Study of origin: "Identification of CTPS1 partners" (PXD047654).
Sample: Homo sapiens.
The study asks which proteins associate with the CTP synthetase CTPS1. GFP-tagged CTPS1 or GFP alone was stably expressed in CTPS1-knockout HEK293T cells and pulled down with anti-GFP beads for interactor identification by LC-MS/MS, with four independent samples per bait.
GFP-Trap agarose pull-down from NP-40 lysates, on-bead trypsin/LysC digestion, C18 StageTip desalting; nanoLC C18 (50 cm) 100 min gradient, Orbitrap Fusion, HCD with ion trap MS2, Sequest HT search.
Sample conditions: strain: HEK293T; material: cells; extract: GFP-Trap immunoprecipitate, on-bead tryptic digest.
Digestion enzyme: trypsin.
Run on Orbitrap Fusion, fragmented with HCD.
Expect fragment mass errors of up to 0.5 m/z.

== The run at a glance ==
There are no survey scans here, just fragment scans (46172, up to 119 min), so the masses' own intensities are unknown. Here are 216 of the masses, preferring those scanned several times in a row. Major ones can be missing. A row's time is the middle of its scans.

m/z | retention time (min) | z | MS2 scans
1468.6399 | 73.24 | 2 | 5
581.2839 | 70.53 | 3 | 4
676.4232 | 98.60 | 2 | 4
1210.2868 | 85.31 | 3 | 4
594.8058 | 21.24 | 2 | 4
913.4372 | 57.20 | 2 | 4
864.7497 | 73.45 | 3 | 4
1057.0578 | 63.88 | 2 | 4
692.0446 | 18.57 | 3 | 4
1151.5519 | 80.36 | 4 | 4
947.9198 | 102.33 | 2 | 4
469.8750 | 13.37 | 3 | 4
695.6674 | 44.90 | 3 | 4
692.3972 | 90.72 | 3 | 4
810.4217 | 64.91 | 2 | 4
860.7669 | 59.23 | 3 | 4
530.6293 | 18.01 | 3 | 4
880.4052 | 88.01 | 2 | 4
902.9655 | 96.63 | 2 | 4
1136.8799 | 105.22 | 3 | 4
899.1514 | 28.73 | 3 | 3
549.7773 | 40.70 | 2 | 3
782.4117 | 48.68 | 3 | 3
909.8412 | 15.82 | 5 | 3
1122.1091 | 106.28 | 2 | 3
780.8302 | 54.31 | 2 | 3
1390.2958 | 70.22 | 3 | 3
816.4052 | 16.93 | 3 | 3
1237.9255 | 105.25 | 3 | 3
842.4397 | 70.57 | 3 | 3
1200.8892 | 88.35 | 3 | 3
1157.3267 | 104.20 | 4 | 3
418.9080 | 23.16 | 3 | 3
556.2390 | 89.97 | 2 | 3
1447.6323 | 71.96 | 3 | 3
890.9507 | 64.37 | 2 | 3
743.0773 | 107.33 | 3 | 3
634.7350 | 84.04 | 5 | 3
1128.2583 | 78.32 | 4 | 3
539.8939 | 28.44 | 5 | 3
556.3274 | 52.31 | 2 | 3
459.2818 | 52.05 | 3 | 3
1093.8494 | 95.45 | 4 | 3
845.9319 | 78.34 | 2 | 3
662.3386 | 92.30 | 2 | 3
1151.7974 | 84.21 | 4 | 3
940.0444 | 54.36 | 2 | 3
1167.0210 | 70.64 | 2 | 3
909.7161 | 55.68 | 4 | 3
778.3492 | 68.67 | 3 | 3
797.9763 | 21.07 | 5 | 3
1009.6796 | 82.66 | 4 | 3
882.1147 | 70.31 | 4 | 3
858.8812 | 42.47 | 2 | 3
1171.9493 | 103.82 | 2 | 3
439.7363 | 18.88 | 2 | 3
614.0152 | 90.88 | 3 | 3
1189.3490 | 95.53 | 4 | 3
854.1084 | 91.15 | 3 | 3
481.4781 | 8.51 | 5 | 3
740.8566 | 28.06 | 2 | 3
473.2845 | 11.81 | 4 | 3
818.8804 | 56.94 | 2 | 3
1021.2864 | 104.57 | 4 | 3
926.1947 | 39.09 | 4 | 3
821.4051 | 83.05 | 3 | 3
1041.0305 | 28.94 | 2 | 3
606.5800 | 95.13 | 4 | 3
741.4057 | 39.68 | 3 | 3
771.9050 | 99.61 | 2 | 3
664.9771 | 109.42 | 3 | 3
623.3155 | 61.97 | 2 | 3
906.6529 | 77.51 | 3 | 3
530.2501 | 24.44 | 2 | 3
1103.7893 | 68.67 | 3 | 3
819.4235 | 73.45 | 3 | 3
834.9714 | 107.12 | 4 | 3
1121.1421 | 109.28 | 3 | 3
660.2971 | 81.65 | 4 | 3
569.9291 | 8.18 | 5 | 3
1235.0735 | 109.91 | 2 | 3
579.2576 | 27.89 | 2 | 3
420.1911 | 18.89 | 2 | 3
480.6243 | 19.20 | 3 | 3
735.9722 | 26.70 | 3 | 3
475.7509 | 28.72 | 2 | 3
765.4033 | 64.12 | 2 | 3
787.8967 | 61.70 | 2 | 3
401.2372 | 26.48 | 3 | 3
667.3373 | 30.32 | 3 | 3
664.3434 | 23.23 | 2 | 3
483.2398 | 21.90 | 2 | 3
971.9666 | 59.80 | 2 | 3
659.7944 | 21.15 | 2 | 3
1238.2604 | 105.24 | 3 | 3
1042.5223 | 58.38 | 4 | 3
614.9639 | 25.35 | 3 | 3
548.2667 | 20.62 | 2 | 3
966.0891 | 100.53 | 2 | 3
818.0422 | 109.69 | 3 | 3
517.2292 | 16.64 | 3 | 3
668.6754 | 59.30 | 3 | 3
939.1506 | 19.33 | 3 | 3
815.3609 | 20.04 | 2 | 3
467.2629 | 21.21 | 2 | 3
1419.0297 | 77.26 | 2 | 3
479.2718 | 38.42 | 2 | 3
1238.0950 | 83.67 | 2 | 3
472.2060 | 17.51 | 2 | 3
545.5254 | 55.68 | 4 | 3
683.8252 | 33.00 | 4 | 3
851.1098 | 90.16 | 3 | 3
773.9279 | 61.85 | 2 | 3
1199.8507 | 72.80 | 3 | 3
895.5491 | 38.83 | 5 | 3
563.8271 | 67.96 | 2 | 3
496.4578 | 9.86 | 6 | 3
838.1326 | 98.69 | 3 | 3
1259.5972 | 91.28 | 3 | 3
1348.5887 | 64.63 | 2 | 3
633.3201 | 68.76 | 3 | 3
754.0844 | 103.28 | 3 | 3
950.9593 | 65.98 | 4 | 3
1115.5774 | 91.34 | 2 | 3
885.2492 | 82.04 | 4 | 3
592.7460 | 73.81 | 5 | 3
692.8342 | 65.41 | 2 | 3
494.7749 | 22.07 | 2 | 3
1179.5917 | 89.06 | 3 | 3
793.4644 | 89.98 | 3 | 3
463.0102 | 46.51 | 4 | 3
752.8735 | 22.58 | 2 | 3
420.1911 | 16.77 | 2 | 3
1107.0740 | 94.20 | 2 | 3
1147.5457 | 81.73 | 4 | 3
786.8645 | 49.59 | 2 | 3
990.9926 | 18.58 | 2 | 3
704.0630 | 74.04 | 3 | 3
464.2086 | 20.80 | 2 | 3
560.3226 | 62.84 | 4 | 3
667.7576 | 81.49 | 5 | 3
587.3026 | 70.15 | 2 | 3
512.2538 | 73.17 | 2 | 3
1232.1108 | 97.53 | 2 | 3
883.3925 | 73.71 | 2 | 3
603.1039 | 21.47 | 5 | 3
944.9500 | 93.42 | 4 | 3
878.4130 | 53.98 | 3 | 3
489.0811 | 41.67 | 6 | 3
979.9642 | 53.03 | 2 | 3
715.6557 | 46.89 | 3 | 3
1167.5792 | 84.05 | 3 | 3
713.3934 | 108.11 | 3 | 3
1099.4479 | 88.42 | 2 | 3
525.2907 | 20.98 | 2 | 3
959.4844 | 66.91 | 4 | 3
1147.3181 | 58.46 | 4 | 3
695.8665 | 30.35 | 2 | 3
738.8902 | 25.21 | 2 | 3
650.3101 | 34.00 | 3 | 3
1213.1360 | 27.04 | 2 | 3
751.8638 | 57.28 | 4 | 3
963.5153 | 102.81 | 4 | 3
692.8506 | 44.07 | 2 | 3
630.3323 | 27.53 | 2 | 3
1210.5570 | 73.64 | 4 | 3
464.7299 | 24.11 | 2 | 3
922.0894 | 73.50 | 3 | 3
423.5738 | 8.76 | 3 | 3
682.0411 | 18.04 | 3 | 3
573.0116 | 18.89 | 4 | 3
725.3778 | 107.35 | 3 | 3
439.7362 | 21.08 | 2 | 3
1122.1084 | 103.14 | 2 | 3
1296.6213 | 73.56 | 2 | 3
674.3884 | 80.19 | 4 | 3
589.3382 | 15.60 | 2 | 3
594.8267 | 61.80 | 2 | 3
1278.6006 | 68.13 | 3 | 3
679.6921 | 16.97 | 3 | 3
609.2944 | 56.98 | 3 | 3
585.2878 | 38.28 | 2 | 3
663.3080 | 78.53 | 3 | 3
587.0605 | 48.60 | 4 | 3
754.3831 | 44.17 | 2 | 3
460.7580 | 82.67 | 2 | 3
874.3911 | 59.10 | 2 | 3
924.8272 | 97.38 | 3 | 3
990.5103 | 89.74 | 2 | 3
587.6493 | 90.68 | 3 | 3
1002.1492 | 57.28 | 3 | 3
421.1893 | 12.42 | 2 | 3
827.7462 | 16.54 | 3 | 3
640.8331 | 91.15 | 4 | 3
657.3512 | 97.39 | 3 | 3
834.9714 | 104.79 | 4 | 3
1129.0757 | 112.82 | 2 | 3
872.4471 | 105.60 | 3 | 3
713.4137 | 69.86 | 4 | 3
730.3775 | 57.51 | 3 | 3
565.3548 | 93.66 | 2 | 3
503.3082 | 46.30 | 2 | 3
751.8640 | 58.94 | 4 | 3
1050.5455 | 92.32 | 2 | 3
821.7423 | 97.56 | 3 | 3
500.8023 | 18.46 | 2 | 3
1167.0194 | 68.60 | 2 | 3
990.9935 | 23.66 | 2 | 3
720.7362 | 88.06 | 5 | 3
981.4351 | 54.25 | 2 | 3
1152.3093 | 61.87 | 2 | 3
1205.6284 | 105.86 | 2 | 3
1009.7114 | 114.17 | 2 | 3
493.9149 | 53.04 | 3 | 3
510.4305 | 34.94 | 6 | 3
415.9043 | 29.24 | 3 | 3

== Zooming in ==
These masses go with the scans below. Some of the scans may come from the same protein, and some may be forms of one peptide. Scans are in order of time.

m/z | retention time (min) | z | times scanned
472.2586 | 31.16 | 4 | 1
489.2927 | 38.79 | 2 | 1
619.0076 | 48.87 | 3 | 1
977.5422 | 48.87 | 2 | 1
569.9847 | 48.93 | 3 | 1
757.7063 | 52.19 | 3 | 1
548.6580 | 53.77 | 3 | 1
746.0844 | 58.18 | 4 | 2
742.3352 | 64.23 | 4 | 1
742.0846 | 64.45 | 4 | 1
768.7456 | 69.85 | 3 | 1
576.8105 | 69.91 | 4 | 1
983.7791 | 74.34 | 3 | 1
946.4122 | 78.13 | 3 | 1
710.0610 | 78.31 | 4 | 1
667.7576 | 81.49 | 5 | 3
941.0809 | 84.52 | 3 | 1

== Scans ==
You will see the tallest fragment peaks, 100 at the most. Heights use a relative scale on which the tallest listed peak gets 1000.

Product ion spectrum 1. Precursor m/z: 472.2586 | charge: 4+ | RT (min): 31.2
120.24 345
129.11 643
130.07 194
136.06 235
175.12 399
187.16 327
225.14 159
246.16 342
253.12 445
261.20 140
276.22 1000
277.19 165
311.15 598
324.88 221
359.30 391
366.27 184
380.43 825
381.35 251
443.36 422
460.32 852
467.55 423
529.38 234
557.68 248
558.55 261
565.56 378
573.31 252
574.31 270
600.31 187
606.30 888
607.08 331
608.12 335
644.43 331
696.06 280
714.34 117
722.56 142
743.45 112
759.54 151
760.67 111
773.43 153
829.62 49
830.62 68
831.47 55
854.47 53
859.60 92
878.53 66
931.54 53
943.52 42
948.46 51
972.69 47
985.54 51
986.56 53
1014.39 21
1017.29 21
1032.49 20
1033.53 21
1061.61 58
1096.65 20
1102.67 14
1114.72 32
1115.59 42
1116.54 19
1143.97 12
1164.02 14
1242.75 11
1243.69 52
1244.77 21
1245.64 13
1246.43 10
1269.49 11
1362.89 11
Identified fragments: 175.12 y1, 246.16 y2, 359.30 y3, 460.32 y4, 573.31 y5, 644.43 y6, 743.45 y7, 986.56 y9, 1114.72 y10, 557.68 y10^2, 253.12 b2, 366.27 b3, 714.34 b12^2, 854.47 y8-NH3, 225.14 a2, 1115.59 a9, 136.06 immonium Y
Call: DHIDYQKDKVALTLAR (0.99)

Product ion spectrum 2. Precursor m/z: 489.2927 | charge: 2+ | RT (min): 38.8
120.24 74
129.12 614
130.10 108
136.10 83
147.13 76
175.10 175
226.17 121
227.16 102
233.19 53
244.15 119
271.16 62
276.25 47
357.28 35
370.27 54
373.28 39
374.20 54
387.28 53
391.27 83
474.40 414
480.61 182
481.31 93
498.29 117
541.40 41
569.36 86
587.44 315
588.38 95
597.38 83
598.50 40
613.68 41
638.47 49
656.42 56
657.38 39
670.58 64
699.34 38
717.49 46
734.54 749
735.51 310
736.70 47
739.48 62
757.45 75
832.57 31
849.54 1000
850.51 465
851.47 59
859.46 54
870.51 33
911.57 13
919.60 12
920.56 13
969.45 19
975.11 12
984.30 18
Identified fragments: 175.10 y1, 387.28 y3, 474.40 y4, 587.44 y5, 734.54 y6, 849.54 y7, 244.15 b2, 391.27 b3, 271.16 y2-NH3, 370.27 y3-NH3, 569.36 y5-H2O, 717.49 y6-NH3, 832.57 y7-NH3, 226.17 b2-H2O, 373.28 b3-H2O, 374.20 b3-NH3, 480.61 parent-H2O^2, 120.24 immonium F, 588.38 y5 M+1, 735.51 y6 M+1, 850.51 y7 M+1
Call: KDFISVLR (0.99)

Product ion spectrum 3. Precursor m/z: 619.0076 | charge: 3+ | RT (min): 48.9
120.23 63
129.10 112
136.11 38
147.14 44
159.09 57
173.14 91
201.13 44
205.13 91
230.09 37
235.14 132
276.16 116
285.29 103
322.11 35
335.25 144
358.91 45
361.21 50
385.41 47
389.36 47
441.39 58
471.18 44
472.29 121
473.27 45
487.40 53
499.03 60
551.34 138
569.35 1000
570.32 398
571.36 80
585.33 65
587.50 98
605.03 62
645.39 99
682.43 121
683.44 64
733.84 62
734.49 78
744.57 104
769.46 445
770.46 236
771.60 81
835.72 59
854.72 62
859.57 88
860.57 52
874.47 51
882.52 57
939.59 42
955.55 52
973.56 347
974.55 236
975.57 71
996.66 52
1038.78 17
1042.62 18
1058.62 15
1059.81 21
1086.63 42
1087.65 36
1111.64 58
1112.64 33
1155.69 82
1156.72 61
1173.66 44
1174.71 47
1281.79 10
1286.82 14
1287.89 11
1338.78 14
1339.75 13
Identified fragments: 147.14 y1, 335.25 y3, 472.29 y4, 569.35 y5, 285.29 y5^2, 682.43 y6, 769.46 y7, 385.41 y7^2, 882.52 y8, 939.59 y9, 996.66 y10, 499.03 y10^2, 1111.64 y11, 1281.79 y13, 1338.78 y14, 854.72 y18^2, 205.13 b2, 276.16 b3, 389.36 b4, 645.39 b7, 744.57 b8, 859.57 b9, 973.56 b11, 487.40 b11^2, 1086.63 b12, 1173.66 b13, 587.50 b13^2, 1286.82 b14, 129.10 y1-H2O, 230.09 y2-H2O, 955.55 b11-H2O, 1155.69 b13-H2O, 551.34 y5-H2O or y17^3, 473.27 y4 M+1, 570.32 y5 M+1, 770.46 y7 M+1, 860.57 b9 M+1, 974.55 b11 M+1, 1087.65 b12 M+1, 1112.64 y11 M+1, 1156.72 b13-H2O M+1, 1287.89 b14 M+1, 1339.75 y14 M+1
Call: FGALKGAVDGGLSIPHSTK (0.99)

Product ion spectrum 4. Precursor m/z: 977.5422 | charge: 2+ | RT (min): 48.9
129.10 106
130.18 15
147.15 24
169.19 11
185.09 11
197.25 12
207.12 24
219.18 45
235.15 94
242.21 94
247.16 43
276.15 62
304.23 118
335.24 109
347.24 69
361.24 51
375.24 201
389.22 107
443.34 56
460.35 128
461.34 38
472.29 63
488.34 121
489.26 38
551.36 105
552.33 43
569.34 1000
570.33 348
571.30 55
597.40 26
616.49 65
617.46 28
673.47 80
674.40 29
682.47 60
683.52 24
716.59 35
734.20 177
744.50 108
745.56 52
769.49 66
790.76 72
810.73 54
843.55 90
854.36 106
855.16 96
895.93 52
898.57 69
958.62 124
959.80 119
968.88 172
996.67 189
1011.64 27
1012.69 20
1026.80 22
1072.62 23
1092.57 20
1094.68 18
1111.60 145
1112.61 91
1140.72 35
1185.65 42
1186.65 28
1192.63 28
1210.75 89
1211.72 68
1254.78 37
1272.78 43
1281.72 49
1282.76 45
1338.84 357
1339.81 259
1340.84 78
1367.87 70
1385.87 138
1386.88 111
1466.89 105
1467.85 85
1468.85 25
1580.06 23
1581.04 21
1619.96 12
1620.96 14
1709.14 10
Compared with scan 3, the neutral mass is about 99.07 Da heavier. Shared peaks include scan 3's y4, y5, y6, y7, y10, y11, y13 and y14. Moved by the same mass: that scan's b2 to 304.23 (b3 here), b3 to 375.24 (b4 here), b4 to 488.34 (b5 here), b7 to 744.50 (b8 here), b8 to 843.55 (b9 here).
Identified fragments: 147.15 y1, 335.24 y3, 472.29 y4, 569.34 y5, 682.47 y6, 769.49 y7, 996.67 y10, 1111.60 y11, 1210.75 y12, 1281.72 y13, 1338.84 y14, 1466.89 y15, 734.20 y15^2, 1580.06 y16, 247.16 b2, 304.23 b3, 375.24 b4, 488.34 b5, 616.49 b6, 673.47 b7, 744.50 b8, 843.55 b9, 958.62 b10, 1072.62 b12, 1185.65 b13, 1272.78 b14, 1385.87 b15, 1619.96 b17, 129.10 y1-H2O, 551.36 y5-H2O, 1094.68 y11-NH3, 1192.63 y12-H2O, 1254.78 b14-H2O, 1367.87 b15-H2O, 219.18 a2, 276.15 a3, 347.24 a4, 460.35 a5, 716.59 a8, 854.36 y18^2 or b18^2, 968.88 parent-H2O^2, 489.26 b5 M+1, 570.33 y5 M+1, 617.46 b6 M+1, 674.40 b7 M+1, 683.52 y6 M+1, 745.56 b8 M+1, 1112.61 y11 M+1, 1186.65 b13 M+1, 1211.72 y12 M+1, 1282.76 y13 M+1, 1339.81 y14 M+1, 1386.88 b15 M+1, 1467.85 y15 M+1, 1581.04 y16 M+1, 1620.96 b17 M+1
Call: VFGALKGAVDGGLSIPHSTK (0.99)

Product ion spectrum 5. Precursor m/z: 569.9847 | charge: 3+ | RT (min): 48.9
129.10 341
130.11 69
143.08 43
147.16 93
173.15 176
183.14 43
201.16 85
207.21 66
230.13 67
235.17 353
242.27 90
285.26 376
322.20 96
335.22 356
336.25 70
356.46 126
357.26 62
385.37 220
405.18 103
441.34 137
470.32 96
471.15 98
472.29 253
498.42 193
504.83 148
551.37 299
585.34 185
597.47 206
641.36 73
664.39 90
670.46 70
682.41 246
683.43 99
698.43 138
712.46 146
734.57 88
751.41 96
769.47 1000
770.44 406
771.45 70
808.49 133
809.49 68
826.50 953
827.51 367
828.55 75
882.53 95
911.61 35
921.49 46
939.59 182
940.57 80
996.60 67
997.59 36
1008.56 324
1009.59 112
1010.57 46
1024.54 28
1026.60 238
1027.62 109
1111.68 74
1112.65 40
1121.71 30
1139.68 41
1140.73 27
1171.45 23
Against scan 3, this peptide measures about 147.07 Da lighter. The peaks in common include scan 3's y1, y3, y4, y5^2, y6, y8, y10 and y11. Shifted by that mass: scan 3's b3 to 129.10 (b2 here), b4 to 242.27 (b3 here), b7 to 498.42 (b6 here), b8 to 597.47 (b7 here), b9 to 712.46 (b8 here).
Identified fragments: 147.16 y1, 335.22 y3, 472.29 y4, 285.26 y5^2, 682.41 y6, 882.53 y8, 996.60 y10, 1111.68 y11, 641.36 y13^2, 129.10 b2, 242.27 b3, 498.42 b6, 597.47 b7, 712.46 b8, 826.50 b10, 1026.60 b12, 1139.68 b13, 230.13 y2-H2O, 664.39 y6-H2O, 808.49 b10-H2O, 1008.56 b12-H2O, 504.83 b12-H2O^2, 1121.71 b13-H2O, 385.37 b9^2 or y7^2, 551.37 y5-H2O or y17^3, 751.41 y7-H2O or b9-H2O, 769.47 y7 or b9, 939.59 y9 or b11, 683.43 y6 M+1, 827.51 b10 M+1, 997.59 y10 M+1, 1009.59 b12-H2O M+1, 1027.62 b12 M+1, 1112.65 y11 M+1, 1140.73 b13 M+1
Call: GALKGAVDGGLSIPHSTK (0.99)

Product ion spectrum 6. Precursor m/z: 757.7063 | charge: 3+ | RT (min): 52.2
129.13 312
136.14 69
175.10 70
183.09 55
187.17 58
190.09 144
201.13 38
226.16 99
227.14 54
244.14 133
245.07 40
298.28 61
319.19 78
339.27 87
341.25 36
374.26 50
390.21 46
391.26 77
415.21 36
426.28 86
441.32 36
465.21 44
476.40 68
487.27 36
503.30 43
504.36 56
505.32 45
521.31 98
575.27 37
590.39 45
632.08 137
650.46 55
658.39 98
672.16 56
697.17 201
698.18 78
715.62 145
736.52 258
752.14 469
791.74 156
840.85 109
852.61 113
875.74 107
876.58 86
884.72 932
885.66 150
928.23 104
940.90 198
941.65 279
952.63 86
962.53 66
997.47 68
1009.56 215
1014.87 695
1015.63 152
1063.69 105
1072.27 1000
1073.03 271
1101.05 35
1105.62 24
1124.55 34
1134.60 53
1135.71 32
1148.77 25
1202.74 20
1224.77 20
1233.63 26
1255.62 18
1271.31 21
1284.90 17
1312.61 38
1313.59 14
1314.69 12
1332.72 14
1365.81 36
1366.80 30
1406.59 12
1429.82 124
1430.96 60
Identified fragments: 521.31 y5, 650.46 y6, 952.63 y9, 1009.56 y10, 1124.55 y11, 1255.62 y12, 1312.61 y13, 791.74 y15^2, 840.85 y16^2, 884.72 y17^2, 940.90 y18^2, 1014.87 y19^2, 1072.27 y20^2, 244.14 b2, 391.26 b3, 504.36 b4, 632.08 b11^2, 1406.59 b13, 226.16 b2-H2O, 374.26 b3-NH3, 487.27 b4-NH3, 875.74 b16^2 or y17-H2O^2, 752.14 parent-H2O^3, 1313.59 y13 M+1
Call: KDFISVLRGMDGSTNETASSR (0.99)

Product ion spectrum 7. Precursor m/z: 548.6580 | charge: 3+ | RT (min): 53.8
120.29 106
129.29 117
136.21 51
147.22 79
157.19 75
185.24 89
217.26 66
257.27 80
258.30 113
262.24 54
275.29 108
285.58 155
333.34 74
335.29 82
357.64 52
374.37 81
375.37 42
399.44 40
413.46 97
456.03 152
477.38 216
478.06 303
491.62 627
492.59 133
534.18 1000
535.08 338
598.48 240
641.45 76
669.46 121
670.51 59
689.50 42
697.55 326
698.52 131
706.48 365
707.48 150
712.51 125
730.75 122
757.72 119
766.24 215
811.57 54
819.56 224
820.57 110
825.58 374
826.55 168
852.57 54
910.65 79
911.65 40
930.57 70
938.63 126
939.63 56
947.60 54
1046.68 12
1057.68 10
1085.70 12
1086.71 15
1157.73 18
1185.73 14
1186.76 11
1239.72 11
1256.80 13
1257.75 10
Identified fragments: 147.22 y1, 275.29 y2, 374.37 y3, 706.48 y6, 819.56 y7, 947.60 y8, 1046.68 y9, 730.75 y13^2, 766.24 y14^2, 185.24 b2, 598.48 b6, 697.55 b7, 825.58 b8, 413.46 b8^2, 938.63 b9, 1085.70 b10, 257.27 y2-H2O, 689.50 y6-NH3, 930.57 y8-NH3, 157.19 a2, 258.30 a3, 120.29 immonium F, 698.52 b7 M+1, 707.48 y6 M+1, 820.57 y7 M+1, 826.55 b8 M+1, 939.63 b9 M+1
Call: IATRGVVQLFNAVQK (0.99)

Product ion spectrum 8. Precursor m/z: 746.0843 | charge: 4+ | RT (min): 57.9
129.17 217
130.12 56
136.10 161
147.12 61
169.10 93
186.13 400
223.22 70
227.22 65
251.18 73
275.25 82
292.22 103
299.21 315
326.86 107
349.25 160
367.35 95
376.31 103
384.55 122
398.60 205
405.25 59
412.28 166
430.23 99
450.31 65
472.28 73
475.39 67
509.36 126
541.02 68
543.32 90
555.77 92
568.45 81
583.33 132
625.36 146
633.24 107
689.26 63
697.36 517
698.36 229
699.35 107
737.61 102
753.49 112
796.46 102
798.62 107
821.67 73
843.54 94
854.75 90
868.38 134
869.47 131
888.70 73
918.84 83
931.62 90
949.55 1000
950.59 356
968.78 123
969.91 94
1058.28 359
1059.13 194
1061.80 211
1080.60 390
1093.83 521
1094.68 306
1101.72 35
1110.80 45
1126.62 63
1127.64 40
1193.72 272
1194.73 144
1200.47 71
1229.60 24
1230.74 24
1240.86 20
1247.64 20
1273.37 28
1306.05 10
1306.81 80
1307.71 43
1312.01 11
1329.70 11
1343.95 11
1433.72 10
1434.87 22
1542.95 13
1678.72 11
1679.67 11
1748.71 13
Identified fragments: 147.12 y1, 275.25 y2, 509.36 y4, 753.49 y6, 868.38 y7, 1126.62 y9, 918.84 y14^2, 1058.28 y16^2, 1093.83 y17^2, 251.18 b2, 583.33 b5, 292.22 b5^2, 697.36 b6, 349.25 b6^2, 796.46 b7, 398.60 b7^2, 798.62 b13^2, 854.75 b14^2, 129.17 y1-H2O, 223.22 a2, 136.10 immonium Y, 698.36 b6 M+1
Call: HIM[+15.9949]GQNVADYMRYLM[+15.9949]EEDEDAYKK (0.98)

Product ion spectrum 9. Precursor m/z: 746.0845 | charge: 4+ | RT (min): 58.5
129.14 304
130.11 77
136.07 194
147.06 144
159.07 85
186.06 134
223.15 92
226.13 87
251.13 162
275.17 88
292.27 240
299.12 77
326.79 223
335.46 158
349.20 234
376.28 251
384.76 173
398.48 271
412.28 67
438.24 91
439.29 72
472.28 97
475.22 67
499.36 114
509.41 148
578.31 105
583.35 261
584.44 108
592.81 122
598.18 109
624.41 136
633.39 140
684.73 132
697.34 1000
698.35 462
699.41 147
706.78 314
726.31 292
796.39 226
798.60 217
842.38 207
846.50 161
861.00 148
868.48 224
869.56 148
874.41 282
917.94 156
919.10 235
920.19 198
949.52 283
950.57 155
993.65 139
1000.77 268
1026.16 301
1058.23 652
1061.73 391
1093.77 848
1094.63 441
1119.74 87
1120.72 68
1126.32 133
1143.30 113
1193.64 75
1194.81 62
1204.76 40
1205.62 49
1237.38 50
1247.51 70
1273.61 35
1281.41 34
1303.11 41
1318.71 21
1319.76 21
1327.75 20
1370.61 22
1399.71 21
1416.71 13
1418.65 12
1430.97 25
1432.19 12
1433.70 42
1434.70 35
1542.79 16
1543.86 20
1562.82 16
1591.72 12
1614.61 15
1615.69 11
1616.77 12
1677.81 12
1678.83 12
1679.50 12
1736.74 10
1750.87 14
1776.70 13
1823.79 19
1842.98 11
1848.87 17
Same precursor as scan 8. The peaks in common include scan 8's b13^2, y1, y2, y4, y7, y14^2, y16^2 and y17^2.
Identified fragments: 147.06 y1, 275.17 y2, 438.24 y3, 509.41 y4, 624.41 y5, 868.48 y7, 499.36 y8^2, 1273.61 y10, 919.10 y14^2, 1000.77 y15^2, 1058.23 y16^2, 1093.77 y17^2, 1143.30 y18^2, 251.13 b2, 583.35 b5, 292.27 b5^2, 697.34 b6, 349.20 b6^2, 796.39 b7, 798.60 b13^2, 1237.38 b20^2, 129.14 y1-H2O, 223.15 a2, 136.07 immonium Y, 584.44 b5 M+1, 698.35 b6 M+1, 869.56 y7 M+1
Call: HIM[+15.9949]GQNVADYMRYLM[+15.9949]EEDEDAYKK (0.85) or HIM[+15.9949]GQNVADYM[+15.9949]RYLMEEDEDAYKK (0.10)
The site of the modification is ambiguous.

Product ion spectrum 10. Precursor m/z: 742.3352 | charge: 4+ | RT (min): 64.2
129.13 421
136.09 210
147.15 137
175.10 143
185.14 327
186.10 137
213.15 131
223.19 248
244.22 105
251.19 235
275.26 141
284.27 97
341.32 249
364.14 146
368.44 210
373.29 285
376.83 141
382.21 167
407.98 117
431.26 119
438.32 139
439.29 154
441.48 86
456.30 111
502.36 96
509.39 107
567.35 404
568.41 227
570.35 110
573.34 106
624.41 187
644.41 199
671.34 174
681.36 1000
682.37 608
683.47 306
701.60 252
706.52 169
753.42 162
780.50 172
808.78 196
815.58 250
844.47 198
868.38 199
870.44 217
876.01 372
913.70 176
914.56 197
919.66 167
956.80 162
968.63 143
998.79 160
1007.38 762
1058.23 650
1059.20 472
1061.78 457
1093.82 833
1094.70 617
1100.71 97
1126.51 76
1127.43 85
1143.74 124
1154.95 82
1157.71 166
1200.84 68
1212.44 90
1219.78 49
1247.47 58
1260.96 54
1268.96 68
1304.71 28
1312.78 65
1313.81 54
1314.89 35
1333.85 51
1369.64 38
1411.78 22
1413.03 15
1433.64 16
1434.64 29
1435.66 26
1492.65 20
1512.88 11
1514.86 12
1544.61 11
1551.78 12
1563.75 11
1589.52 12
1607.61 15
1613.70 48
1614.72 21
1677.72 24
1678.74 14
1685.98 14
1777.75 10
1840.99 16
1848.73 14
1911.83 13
Identified fragments: 147.15 y1, 275.26 y2, 438.32 y3, 509.39 y4, 624.41 y5, 753.42 y6, 868.38 y7, 1126.51 y9, 1058.23 y16^2, 1093.82 y17^2, 251.19 b2, 382.21 b3, 439.29 b4, 567.35 b5, 284.27 b5^2, 681.36 b6, 341.32 b6^2, 780.50 b7, 129.13 y1-H2O, 1369.64 y11-NH3, 844.47 y13-H2O^2, 364.14 b3-H2O, 223.19 a2, 136.09 immonium Y
Call: HIMGQNVADYMRYLM[+15.9949]EEDEDAYKK picked at isotope +1 (0.85) or HIMGQNVADYM[+15.9949]RYLMEEDEDAYKK picked at isotope +1 (0.15)
The site of the modification is ambiguous.

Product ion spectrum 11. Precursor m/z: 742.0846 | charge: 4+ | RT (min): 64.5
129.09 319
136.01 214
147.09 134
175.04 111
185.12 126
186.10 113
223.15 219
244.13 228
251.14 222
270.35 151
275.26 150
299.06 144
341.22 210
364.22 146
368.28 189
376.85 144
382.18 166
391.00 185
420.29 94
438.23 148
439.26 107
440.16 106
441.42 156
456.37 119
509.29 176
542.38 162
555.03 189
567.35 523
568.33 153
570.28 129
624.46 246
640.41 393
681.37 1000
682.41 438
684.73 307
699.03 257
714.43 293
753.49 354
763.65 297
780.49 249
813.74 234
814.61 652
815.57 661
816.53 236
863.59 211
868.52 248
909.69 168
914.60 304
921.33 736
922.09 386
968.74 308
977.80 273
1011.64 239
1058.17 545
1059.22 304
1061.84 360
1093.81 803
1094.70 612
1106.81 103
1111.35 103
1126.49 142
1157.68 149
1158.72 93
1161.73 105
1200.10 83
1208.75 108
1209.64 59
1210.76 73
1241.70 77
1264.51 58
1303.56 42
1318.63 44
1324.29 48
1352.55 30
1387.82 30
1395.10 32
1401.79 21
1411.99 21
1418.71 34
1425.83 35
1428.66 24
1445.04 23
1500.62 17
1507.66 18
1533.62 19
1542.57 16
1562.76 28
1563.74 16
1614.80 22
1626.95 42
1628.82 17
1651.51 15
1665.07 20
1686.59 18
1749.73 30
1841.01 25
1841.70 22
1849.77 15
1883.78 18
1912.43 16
Relative to scan 8, this peptide measures about 16.00 Da lighter. Recurring here: that scan's y1, y2, y4, y6, y7, y9, y16^2 and y17^2. Shifted by that mass, divided by the ion's charge: scan 8's b5 to 567.35, b6 to 681.37, b6^2 to 341.22, b7 to 780.49, b7^2 to 391.00.
Identified fragments: 147.09 y1, 275.26 y2, 438.23 y3, 509.29 y4, 624.46 y5, 753.49 y6, 868.52 y7, 1126.49 y9, 1058.17 y16^2, 1093.81 y17^2, 1200.10 y19^2, 251.14 b2, 382.18 b3, 567.35 b5, 681.37 b6, 341.22 b6^2, 780.49 b7, 391.00 b7^2, 420.29 y3-H2O, 364.22 b3-H2O, 1562.76 b13-NH3, 223.15 a2, 568.33 b5 M+1, 682.41 b6 M+1, 1563.74 b13-NH3 M+1
Call: HIMGQNVADYMRYLM[+15.9949]EEDEDAYKK (0.60) or HIMGQNVADYM[+15.9949]RYLMEEDEDAYKK (0.35)
The site of the modification is ambiguous.

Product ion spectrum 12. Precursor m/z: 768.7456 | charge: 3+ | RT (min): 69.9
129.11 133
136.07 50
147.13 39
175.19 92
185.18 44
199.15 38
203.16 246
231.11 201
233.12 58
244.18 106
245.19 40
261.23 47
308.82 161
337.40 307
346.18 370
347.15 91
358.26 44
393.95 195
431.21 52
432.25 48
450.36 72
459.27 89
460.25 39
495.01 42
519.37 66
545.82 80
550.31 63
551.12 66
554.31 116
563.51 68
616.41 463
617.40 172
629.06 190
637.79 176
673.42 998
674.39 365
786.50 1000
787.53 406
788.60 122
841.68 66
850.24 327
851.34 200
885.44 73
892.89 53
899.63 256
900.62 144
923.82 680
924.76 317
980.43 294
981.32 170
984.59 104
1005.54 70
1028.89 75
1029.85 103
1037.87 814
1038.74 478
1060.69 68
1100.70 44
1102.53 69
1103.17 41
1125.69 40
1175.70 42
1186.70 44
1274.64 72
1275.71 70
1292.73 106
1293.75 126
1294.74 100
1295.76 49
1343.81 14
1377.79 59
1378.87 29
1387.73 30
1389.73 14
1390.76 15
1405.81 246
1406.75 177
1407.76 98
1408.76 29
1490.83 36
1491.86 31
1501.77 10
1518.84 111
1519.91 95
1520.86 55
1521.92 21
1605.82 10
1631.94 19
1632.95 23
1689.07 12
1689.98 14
Identified fragments: 175.19 y1, 519.37 y4, 616.41 y5, 308.82 y5^2, 673.42 y6, 337.40 y6^2, 786.50 y7, 393.95 y7^2, 899.63 y8, 450.36 y8^2, 550.31 y10^2, 1186.70 y11, 850.24 y15^2, 923.82 y16^2, 980.43 y17^2, 1037.87 y18^2, 231.11 b2, 346.18 b3, 459.27 b4, 1005.54 b8, 1292.73 b11, 1405.81 b12, 1518.84 b13, 1631.94 b14, 1689.07 b15, 1274.64 b11-H2O, 637.79 b11-H2O^2, 1387.73 b12-H2O, 1501.77 b13-NH3, 203.16 a2, 617.40 y5 M+1, 674.39 y6 M+1, 787.53 y7 M+1, 900.62 y8 M+1, 1275.71 b11-H2O M+1, 1406.75 b12 M+1, 1519.91 b13 M+1, 1632.95 b14 M+1, 1689.98 b15 M+1
Call: TEDLFENRLSSLIIGPSKER (0.99)

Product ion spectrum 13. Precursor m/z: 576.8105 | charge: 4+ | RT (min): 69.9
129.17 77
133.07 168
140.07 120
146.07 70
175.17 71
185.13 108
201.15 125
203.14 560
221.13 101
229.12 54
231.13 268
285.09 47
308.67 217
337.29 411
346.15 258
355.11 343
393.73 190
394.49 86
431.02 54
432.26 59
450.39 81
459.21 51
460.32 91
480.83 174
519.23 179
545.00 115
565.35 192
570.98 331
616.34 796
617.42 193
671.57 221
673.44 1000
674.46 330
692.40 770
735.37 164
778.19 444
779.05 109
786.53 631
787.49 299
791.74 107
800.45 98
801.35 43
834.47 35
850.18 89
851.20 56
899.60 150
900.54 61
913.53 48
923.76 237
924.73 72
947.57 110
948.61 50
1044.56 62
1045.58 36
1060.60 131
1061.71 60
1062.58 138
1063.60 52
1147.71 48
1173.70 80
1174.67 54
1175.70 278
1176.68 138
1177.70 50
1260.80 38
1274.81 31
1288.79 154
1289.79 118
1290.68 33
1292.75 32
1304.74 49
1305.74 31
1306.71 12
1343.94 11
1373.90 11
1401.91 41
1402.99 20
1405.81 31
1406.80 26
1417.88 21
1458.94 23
The same neutral mass as scan 12, in a different charge state and at about the same time. The peaks in common include that scan's y6, y6^2, y7, y7^2, y8, y8^2, y15^2 and y16^2.
Identified fragments: 175.17 y1, 432.26 y3, 519.23 y4, 616.34 y5, 308.67 y5^2, 673.44 y6, 337.29 y6^2, 786.53 y7, 393.73 y7^2, 899.60 y8, 450.39 y8^2, 850.18 y15^2, 923.76 y16^2, 692.40 y18^3, 231.13 b2, 346.15 b3, 459.21 b4, 735.37 b6, 1292.75 b11, 1405.81 b12, 203.14 a2, 617.42 y5 M+1, 674.46 y6 M+1, 787.49 y7 M+1, 900.54 y8 M+1, 1406.80 b12 M+1
Call: TEDLFENRLSSLIIGPSKER (0.99)

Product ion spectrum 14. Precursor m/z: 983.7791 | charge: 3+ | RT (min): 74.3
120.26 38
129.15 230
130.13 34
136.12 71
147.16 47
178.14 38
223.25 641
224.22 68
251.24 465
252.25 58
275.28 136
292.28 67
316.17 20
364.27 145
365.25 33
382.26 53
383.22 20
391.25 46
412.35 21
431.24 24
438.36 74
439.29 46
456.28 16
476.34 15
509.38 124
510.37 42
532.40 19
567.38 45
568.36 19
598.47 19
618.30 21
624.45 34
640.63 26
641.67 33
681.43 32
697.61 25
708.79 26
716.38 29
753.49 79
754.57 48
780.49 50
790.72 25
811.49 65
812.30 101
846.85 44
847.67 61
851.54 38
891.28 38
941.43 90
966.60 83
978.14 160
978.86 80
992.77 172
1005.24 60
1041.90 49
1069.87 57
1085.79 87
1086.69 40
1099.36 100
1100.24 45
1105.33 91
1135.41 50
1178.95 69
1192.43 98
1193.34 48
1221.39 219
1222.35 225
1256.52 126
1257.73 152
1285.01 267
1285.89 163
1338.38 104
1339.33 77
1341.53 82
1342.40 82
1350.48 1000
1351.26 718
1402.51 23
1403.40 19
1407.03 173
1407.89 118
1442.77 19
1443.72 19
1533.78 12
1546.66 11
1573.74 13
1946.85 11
Compared with scan 8, this peptide measures about 31.99 Da lighter. Recurring here: scan 8's b2, y1, y2, y4 and y6.
Identified fragments: 147.16 y1, 275.28 y2, 438.36 y3, 509.38 y4, 624.45 y5, 753.49 y6, 1257.73 y10, 1533.78 y12, 992.77 y15^2, 1085.79 y17^2, 1135.41 y18^2, 1192.43 y19^2, 1285.01 y21^2, 1350.48 y22^2, 1407.03 y23^2, 251.24 b2, 382.26 b3, 567.38 b5, 681.43 b6, 780.49 b7, 966.60 b9, 708.79 b12^2, 790.72 b13^2, 846.85 b14^2, 1099.36 b18^2, 1221.39 b20^2, 1338.38 b22^2, 1402.51 b23^2, 129.15 y1-H2O, 364.27 b3-H2O, 223.25 a2, 1256.52 b21^2 or y20^2, 1341.53 y22-H2O^2 or y22-NH3^2, 978.14 parent-H2O^3, 136.12 immonium Y, 365.25 b3-H2O M+1, 383.22 b3 M+1, 510.37 y4 M+1, 568.36 b5 M+1, 754.57 y6 M+1
Call: HIMGQNVADYMRYLMEEDEDAYKK (0.99)

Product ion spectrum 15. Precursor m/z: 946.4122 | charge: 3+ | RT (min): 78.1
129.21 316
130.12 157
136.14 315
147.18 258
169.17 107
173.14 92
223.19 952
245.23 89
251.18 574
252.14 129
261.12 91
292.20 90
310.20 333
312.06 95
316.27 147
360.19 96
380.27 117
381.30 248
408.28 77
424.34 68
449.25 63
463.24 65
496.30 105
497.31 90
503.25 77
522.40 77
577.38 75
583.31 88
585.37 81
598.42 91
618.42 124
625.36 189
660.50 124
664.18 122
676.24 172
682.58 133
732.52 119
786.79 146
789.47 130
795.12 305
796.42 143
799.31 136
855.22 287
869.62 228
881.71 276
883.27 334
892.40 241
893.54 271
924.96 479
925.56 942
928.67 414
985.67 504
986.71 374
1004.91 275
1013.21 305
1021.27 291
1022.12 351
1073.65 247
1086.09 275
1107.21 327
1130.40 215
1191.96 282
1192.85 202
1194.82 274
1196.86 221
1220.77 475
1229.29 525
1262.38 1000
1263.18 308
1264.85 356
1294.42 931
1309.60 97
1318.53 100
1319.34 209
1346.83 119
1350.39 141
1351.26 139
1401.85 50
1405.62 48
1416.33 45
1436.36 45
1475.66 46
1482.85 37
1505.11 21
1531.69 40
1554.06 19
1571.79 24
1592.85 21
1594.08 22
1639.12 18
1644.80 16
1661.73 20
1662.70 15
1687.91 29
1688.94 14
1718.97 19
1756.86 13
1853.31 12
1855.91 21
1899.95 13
Compared with scan 8, the neutral mass is about 144.09 Da lighter. Recurring here: scan 8's b2, b5, b7, b14^2 and y1.
Identified fragments: 147.18 y1, 310.20 y2, 381.30 y3, 496.30 y4, 625.36 y5, 1405.62 y11, 1855.91 y14, 928.67 y14^2, 1021.27 y16^2, 1191.96 y19^2, 795.12 y19^3, 1220.77 y20^2, 1294.42 y21^2, 1350.39 y22^2, 251.18 b2, 583.31 b5, 796.42 b7, 855.22 b14^2, 1107.21 b18^2, 1229.29 b20^2, 1264.85 b21^2, 129.21 y1-H2O, 380.27 b3-H2O, 223.19 a2, 292.20 y2-H2O or b5^2, 136.14 immonium Y
Call: HIM[+15.9949]GQNVADYMRYLMEEDEDAYK (0.99)

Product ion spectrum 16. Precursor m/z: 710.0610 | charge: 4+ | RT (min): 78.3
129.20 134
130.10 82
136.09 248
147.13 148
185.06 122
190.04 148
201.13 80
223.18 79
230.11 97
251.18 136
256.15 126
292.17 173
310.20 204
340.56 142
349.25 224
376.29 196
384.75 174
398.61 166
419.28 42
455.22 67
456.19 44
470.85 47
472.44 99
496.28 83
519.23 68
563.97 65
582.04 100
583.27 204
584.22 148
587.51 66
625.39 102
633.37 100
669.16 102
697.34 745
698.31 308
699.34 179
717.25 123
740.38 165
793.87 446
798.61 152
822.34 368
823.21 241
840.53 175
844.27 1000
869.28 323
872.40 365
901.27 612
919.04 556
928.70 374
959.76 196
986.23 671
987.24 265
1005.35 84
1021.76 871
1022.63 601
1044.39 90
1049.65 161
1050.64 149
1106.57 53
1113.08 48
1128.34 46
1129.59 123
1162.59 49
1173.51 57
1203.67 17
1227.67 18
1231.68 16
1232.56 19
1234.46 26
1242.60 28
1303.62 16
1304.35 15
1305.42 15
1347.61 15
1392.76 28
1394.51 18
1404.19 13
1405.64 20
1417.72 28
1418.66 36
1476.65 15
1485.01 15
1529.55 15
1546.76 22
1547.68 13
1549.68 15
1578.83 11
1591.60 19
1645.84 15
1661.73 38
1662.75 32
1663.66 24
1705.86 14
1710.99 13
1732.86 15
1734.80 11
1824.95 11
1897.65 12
The same neutral mass as scan 15, at another charge and at about the same time. Shared peaks include that scan's b5, y1, y2, y4, y5, y11, y14^2 and y16^2.
Identified fragments: 147.13 y1, 310.20 y2, 496.28 y4, 625.39 y5, 740.38 y6, 869.28 y7, 1129.59 y9, 1242.60 y10, 1405.64 y11, 928.70 y14^2, 986.23 y15^2, 1021.76 y16^2, 251.18 b2, 455.22 b4, 583.27 b5, 697.34 b6, 349.25 b6^2, 398.61 b7^2, 717.25 b12^2, 798.61 b13^2, 1049.65 b17^2, 129.20 y1-H2O, 1162.59 b19-H2O^2, 223.18 a2, 292.17 b5^2 or y2-H2O, 136.09 immonium Y, 698.31 b6 M+1
Call: HIM[+15.9949]GQNVADYMRYLMEEDEDAYK (0.99)

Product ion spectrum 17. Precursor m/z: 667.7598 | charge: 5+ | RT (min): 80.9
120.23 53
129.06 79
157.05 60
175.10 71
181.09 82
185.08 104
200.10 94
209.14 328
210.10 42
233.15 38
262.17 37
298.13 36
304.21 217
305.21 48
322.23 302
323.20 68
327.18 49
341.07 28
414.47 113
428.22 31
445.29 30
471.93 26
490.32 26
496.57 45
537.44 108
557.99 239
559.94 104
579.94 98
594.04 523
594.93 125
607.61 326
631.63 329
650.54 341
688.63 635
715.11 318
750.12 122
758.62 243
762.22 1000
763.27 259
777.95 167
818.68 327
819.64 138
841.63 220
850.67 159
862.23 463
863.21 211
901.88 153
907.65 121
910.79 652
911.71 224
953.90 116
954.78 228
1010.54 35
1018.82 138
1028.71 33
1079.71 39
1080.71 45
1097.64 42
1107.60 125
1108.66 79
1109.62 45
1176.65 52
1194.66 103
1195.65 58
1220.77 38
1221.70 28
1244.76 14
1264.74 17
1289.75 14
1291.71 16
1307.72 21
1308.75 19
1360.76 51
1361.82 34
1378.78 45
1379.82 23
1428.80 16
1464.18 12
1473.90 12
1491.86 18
Identified fragments: 175.10 y1, 445.29 y4, 414.47 y7^2, 471.93 y8^2, 631.63 y11^2, 688.63 y12^2, 762.22 y13^2, 818.68 y14^2, 910.79 y16^2, 607.61 y16^3, 953.90 y17^2, 1018.82 y18^2, 209.14 b2, 322.23 b3, 537.44 b11^2, 594.04 b12^2, 650.54 b13^2, 1428.80 b14, 715.11 b14^2, 758.62 b15^2, 850.67 b17^2, 157.05 y1-H2O, 428.22 y4-NH3, 1097.64 y10-NH3, 304.21 b3-H2O, 841.63 b17-H2O^2, 181.09 a2, 557.99 y10^2 or y5, 862.23 y15^2 or b8, 901.88 y16-NH3^2 or y16-H2O^2
Call: HAIPSAERGPGLLESPSIFNFTADRLINGVR (0.99)

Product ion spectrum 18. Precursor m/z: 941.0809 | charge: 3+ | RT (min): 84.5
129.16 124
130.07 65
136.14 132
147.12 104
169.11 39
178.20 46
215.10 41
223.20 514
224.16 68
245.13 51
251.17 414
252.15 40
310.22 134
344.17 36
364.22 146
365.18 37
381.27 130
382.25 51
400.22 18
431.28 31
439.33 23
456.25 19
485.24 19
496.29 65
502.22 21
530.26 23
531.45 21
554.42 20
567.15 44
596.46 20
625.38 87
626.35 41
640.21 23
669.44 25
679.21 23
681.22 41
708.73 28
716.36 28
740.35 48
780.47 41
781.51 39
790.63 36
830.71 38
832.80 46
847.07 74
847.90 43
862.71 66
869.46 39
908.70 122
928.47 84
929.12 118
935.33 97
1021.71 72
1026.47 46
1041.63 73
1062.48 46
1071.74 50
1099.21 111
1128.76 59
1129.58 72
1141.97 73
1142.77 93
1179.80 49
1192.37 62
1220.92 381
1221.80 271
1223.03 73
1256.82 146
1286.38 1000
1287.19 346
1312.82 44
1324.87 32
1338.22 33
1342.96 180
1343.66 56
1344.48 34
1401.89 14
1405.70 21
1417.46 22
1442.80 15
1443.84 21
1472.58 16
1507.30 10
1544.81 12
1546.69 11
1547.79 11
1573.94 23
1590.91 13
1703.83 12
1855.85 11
Relative to scan 15, this peptide measures about 15.99 Da lighter. The peaks in common include that scan's y2, y3, y4, y5, y11, y14, y14^2 and y16^2. Moved by the same mass, divided by the ion's charge: that scan's b7 to 780.47, b18^2 to 1099.21, b21^2 to 1256.82, y21^2 to 1286.38.
Identified fragments: 147.12 y1, 310.22 y2, 381.27 y3, 496.29 y4, 625.38 y5, 740.35 y6, 869.46 y7, 1405.70 y11, 1855.85 y14, 928.47 y14^2, 1021.71 y16^2, 1286.38 y21^2, 1342.96 y22^2, 251.17 b2, 439.33 b4, 780.47 b7, 1129.58 b10, 790.63 b13^2, 1041.63 b17^2, 1099.21 b18^2, 1256.82 b21^2, 1338.22 b22^2, 129.16 y1-H2O, 223.20 a2, 364.22 b3-H2O or y3-NH3, 1220.92 b20^2 or y20^2, 935.33 parent-H2O^3, 136.14 immonium Y, 626.35 y5 M+1
Call: HIMGQNVADYMRYLMEEDEDAYK (0.99)

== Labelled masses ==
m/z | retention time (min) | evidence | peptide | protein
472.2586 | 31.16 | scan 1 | DHIDYQKDKVALTLAR | ZNF451
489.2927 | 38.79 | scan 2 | KDFISVLR | RRP15
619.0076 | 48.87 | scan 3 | FGALKGAVDGGLSIPHSTK | RPL5
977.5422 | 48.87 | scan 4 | VFGALKGAVDGGLSIPHSTK | RPL5
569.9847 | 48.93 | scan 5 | GALKGAVDGGLSIPHSTK | RPL5
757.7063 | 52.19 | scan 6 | KDFISVLRGMDGSTNETASSR | RRP15
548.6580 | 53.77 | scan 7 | IATRGVVQLFNAVQK | RRP15
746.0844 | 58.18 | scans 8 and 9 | HIM[+15.9949]GQNVADYMRYLM[+15.9949]EEDEDAYKK | RPL5
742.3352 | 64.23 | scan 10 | HIMGQNVADYMRYLM[+15.9949]EEDEDAYKK picked at isotope +1 (site uncertain) | RPL5
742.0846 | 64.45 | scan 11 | HIMGQNVADYMRYLM[+15.9949]EEDEDAYKK (site uncertain) | RPL5
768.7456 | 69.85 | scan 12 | TEDLFENRLSSLIIGPSKER | LARP4B
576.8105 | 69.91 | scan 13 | TEDLFENRLSSLIIGPSKER | LARP4B
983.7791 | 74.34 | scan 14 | HIMGQNVADYMRYLMEEDEDAYKK | RPL5
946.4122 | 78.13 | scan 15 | HIM[+15.9949]GQNVADYMRYLMEEDEDAYK | RPL5
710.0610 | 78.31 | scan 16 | HIM[+15.9949]GQNVADYMRYLMEEDEDAYK | RPL5
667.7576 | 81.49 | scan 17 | HAIPSAERGPGLLESPSIFNFTADRLINGVR | LARP4B
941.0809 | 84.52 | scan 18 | HIMGQNVADYMRYLMEEDEDAYK | RPL5

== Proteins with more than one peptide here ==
- Scans 2, 6 and 7: 3 peptides of RRP15-like protein (RRP15, Q9Y3B9). These scans cover residues 165-179 and 208-228 of its 282 residues.
- Scans 3, 4, 5, 8, 9, 10, 11, 14, 15, 16 and 18: 5 peptides of Large ribosomal subunit protein uL18 (RPL5, P46777). These scans cover residues 159-178 and 198-221 of its 297 residues.
- Scans 12, 13 and 17: 2 peptides of La-related protein 4B (LARP4B, Q92615). These scans cover residues 420-450 and 546-565 of its 738 residues.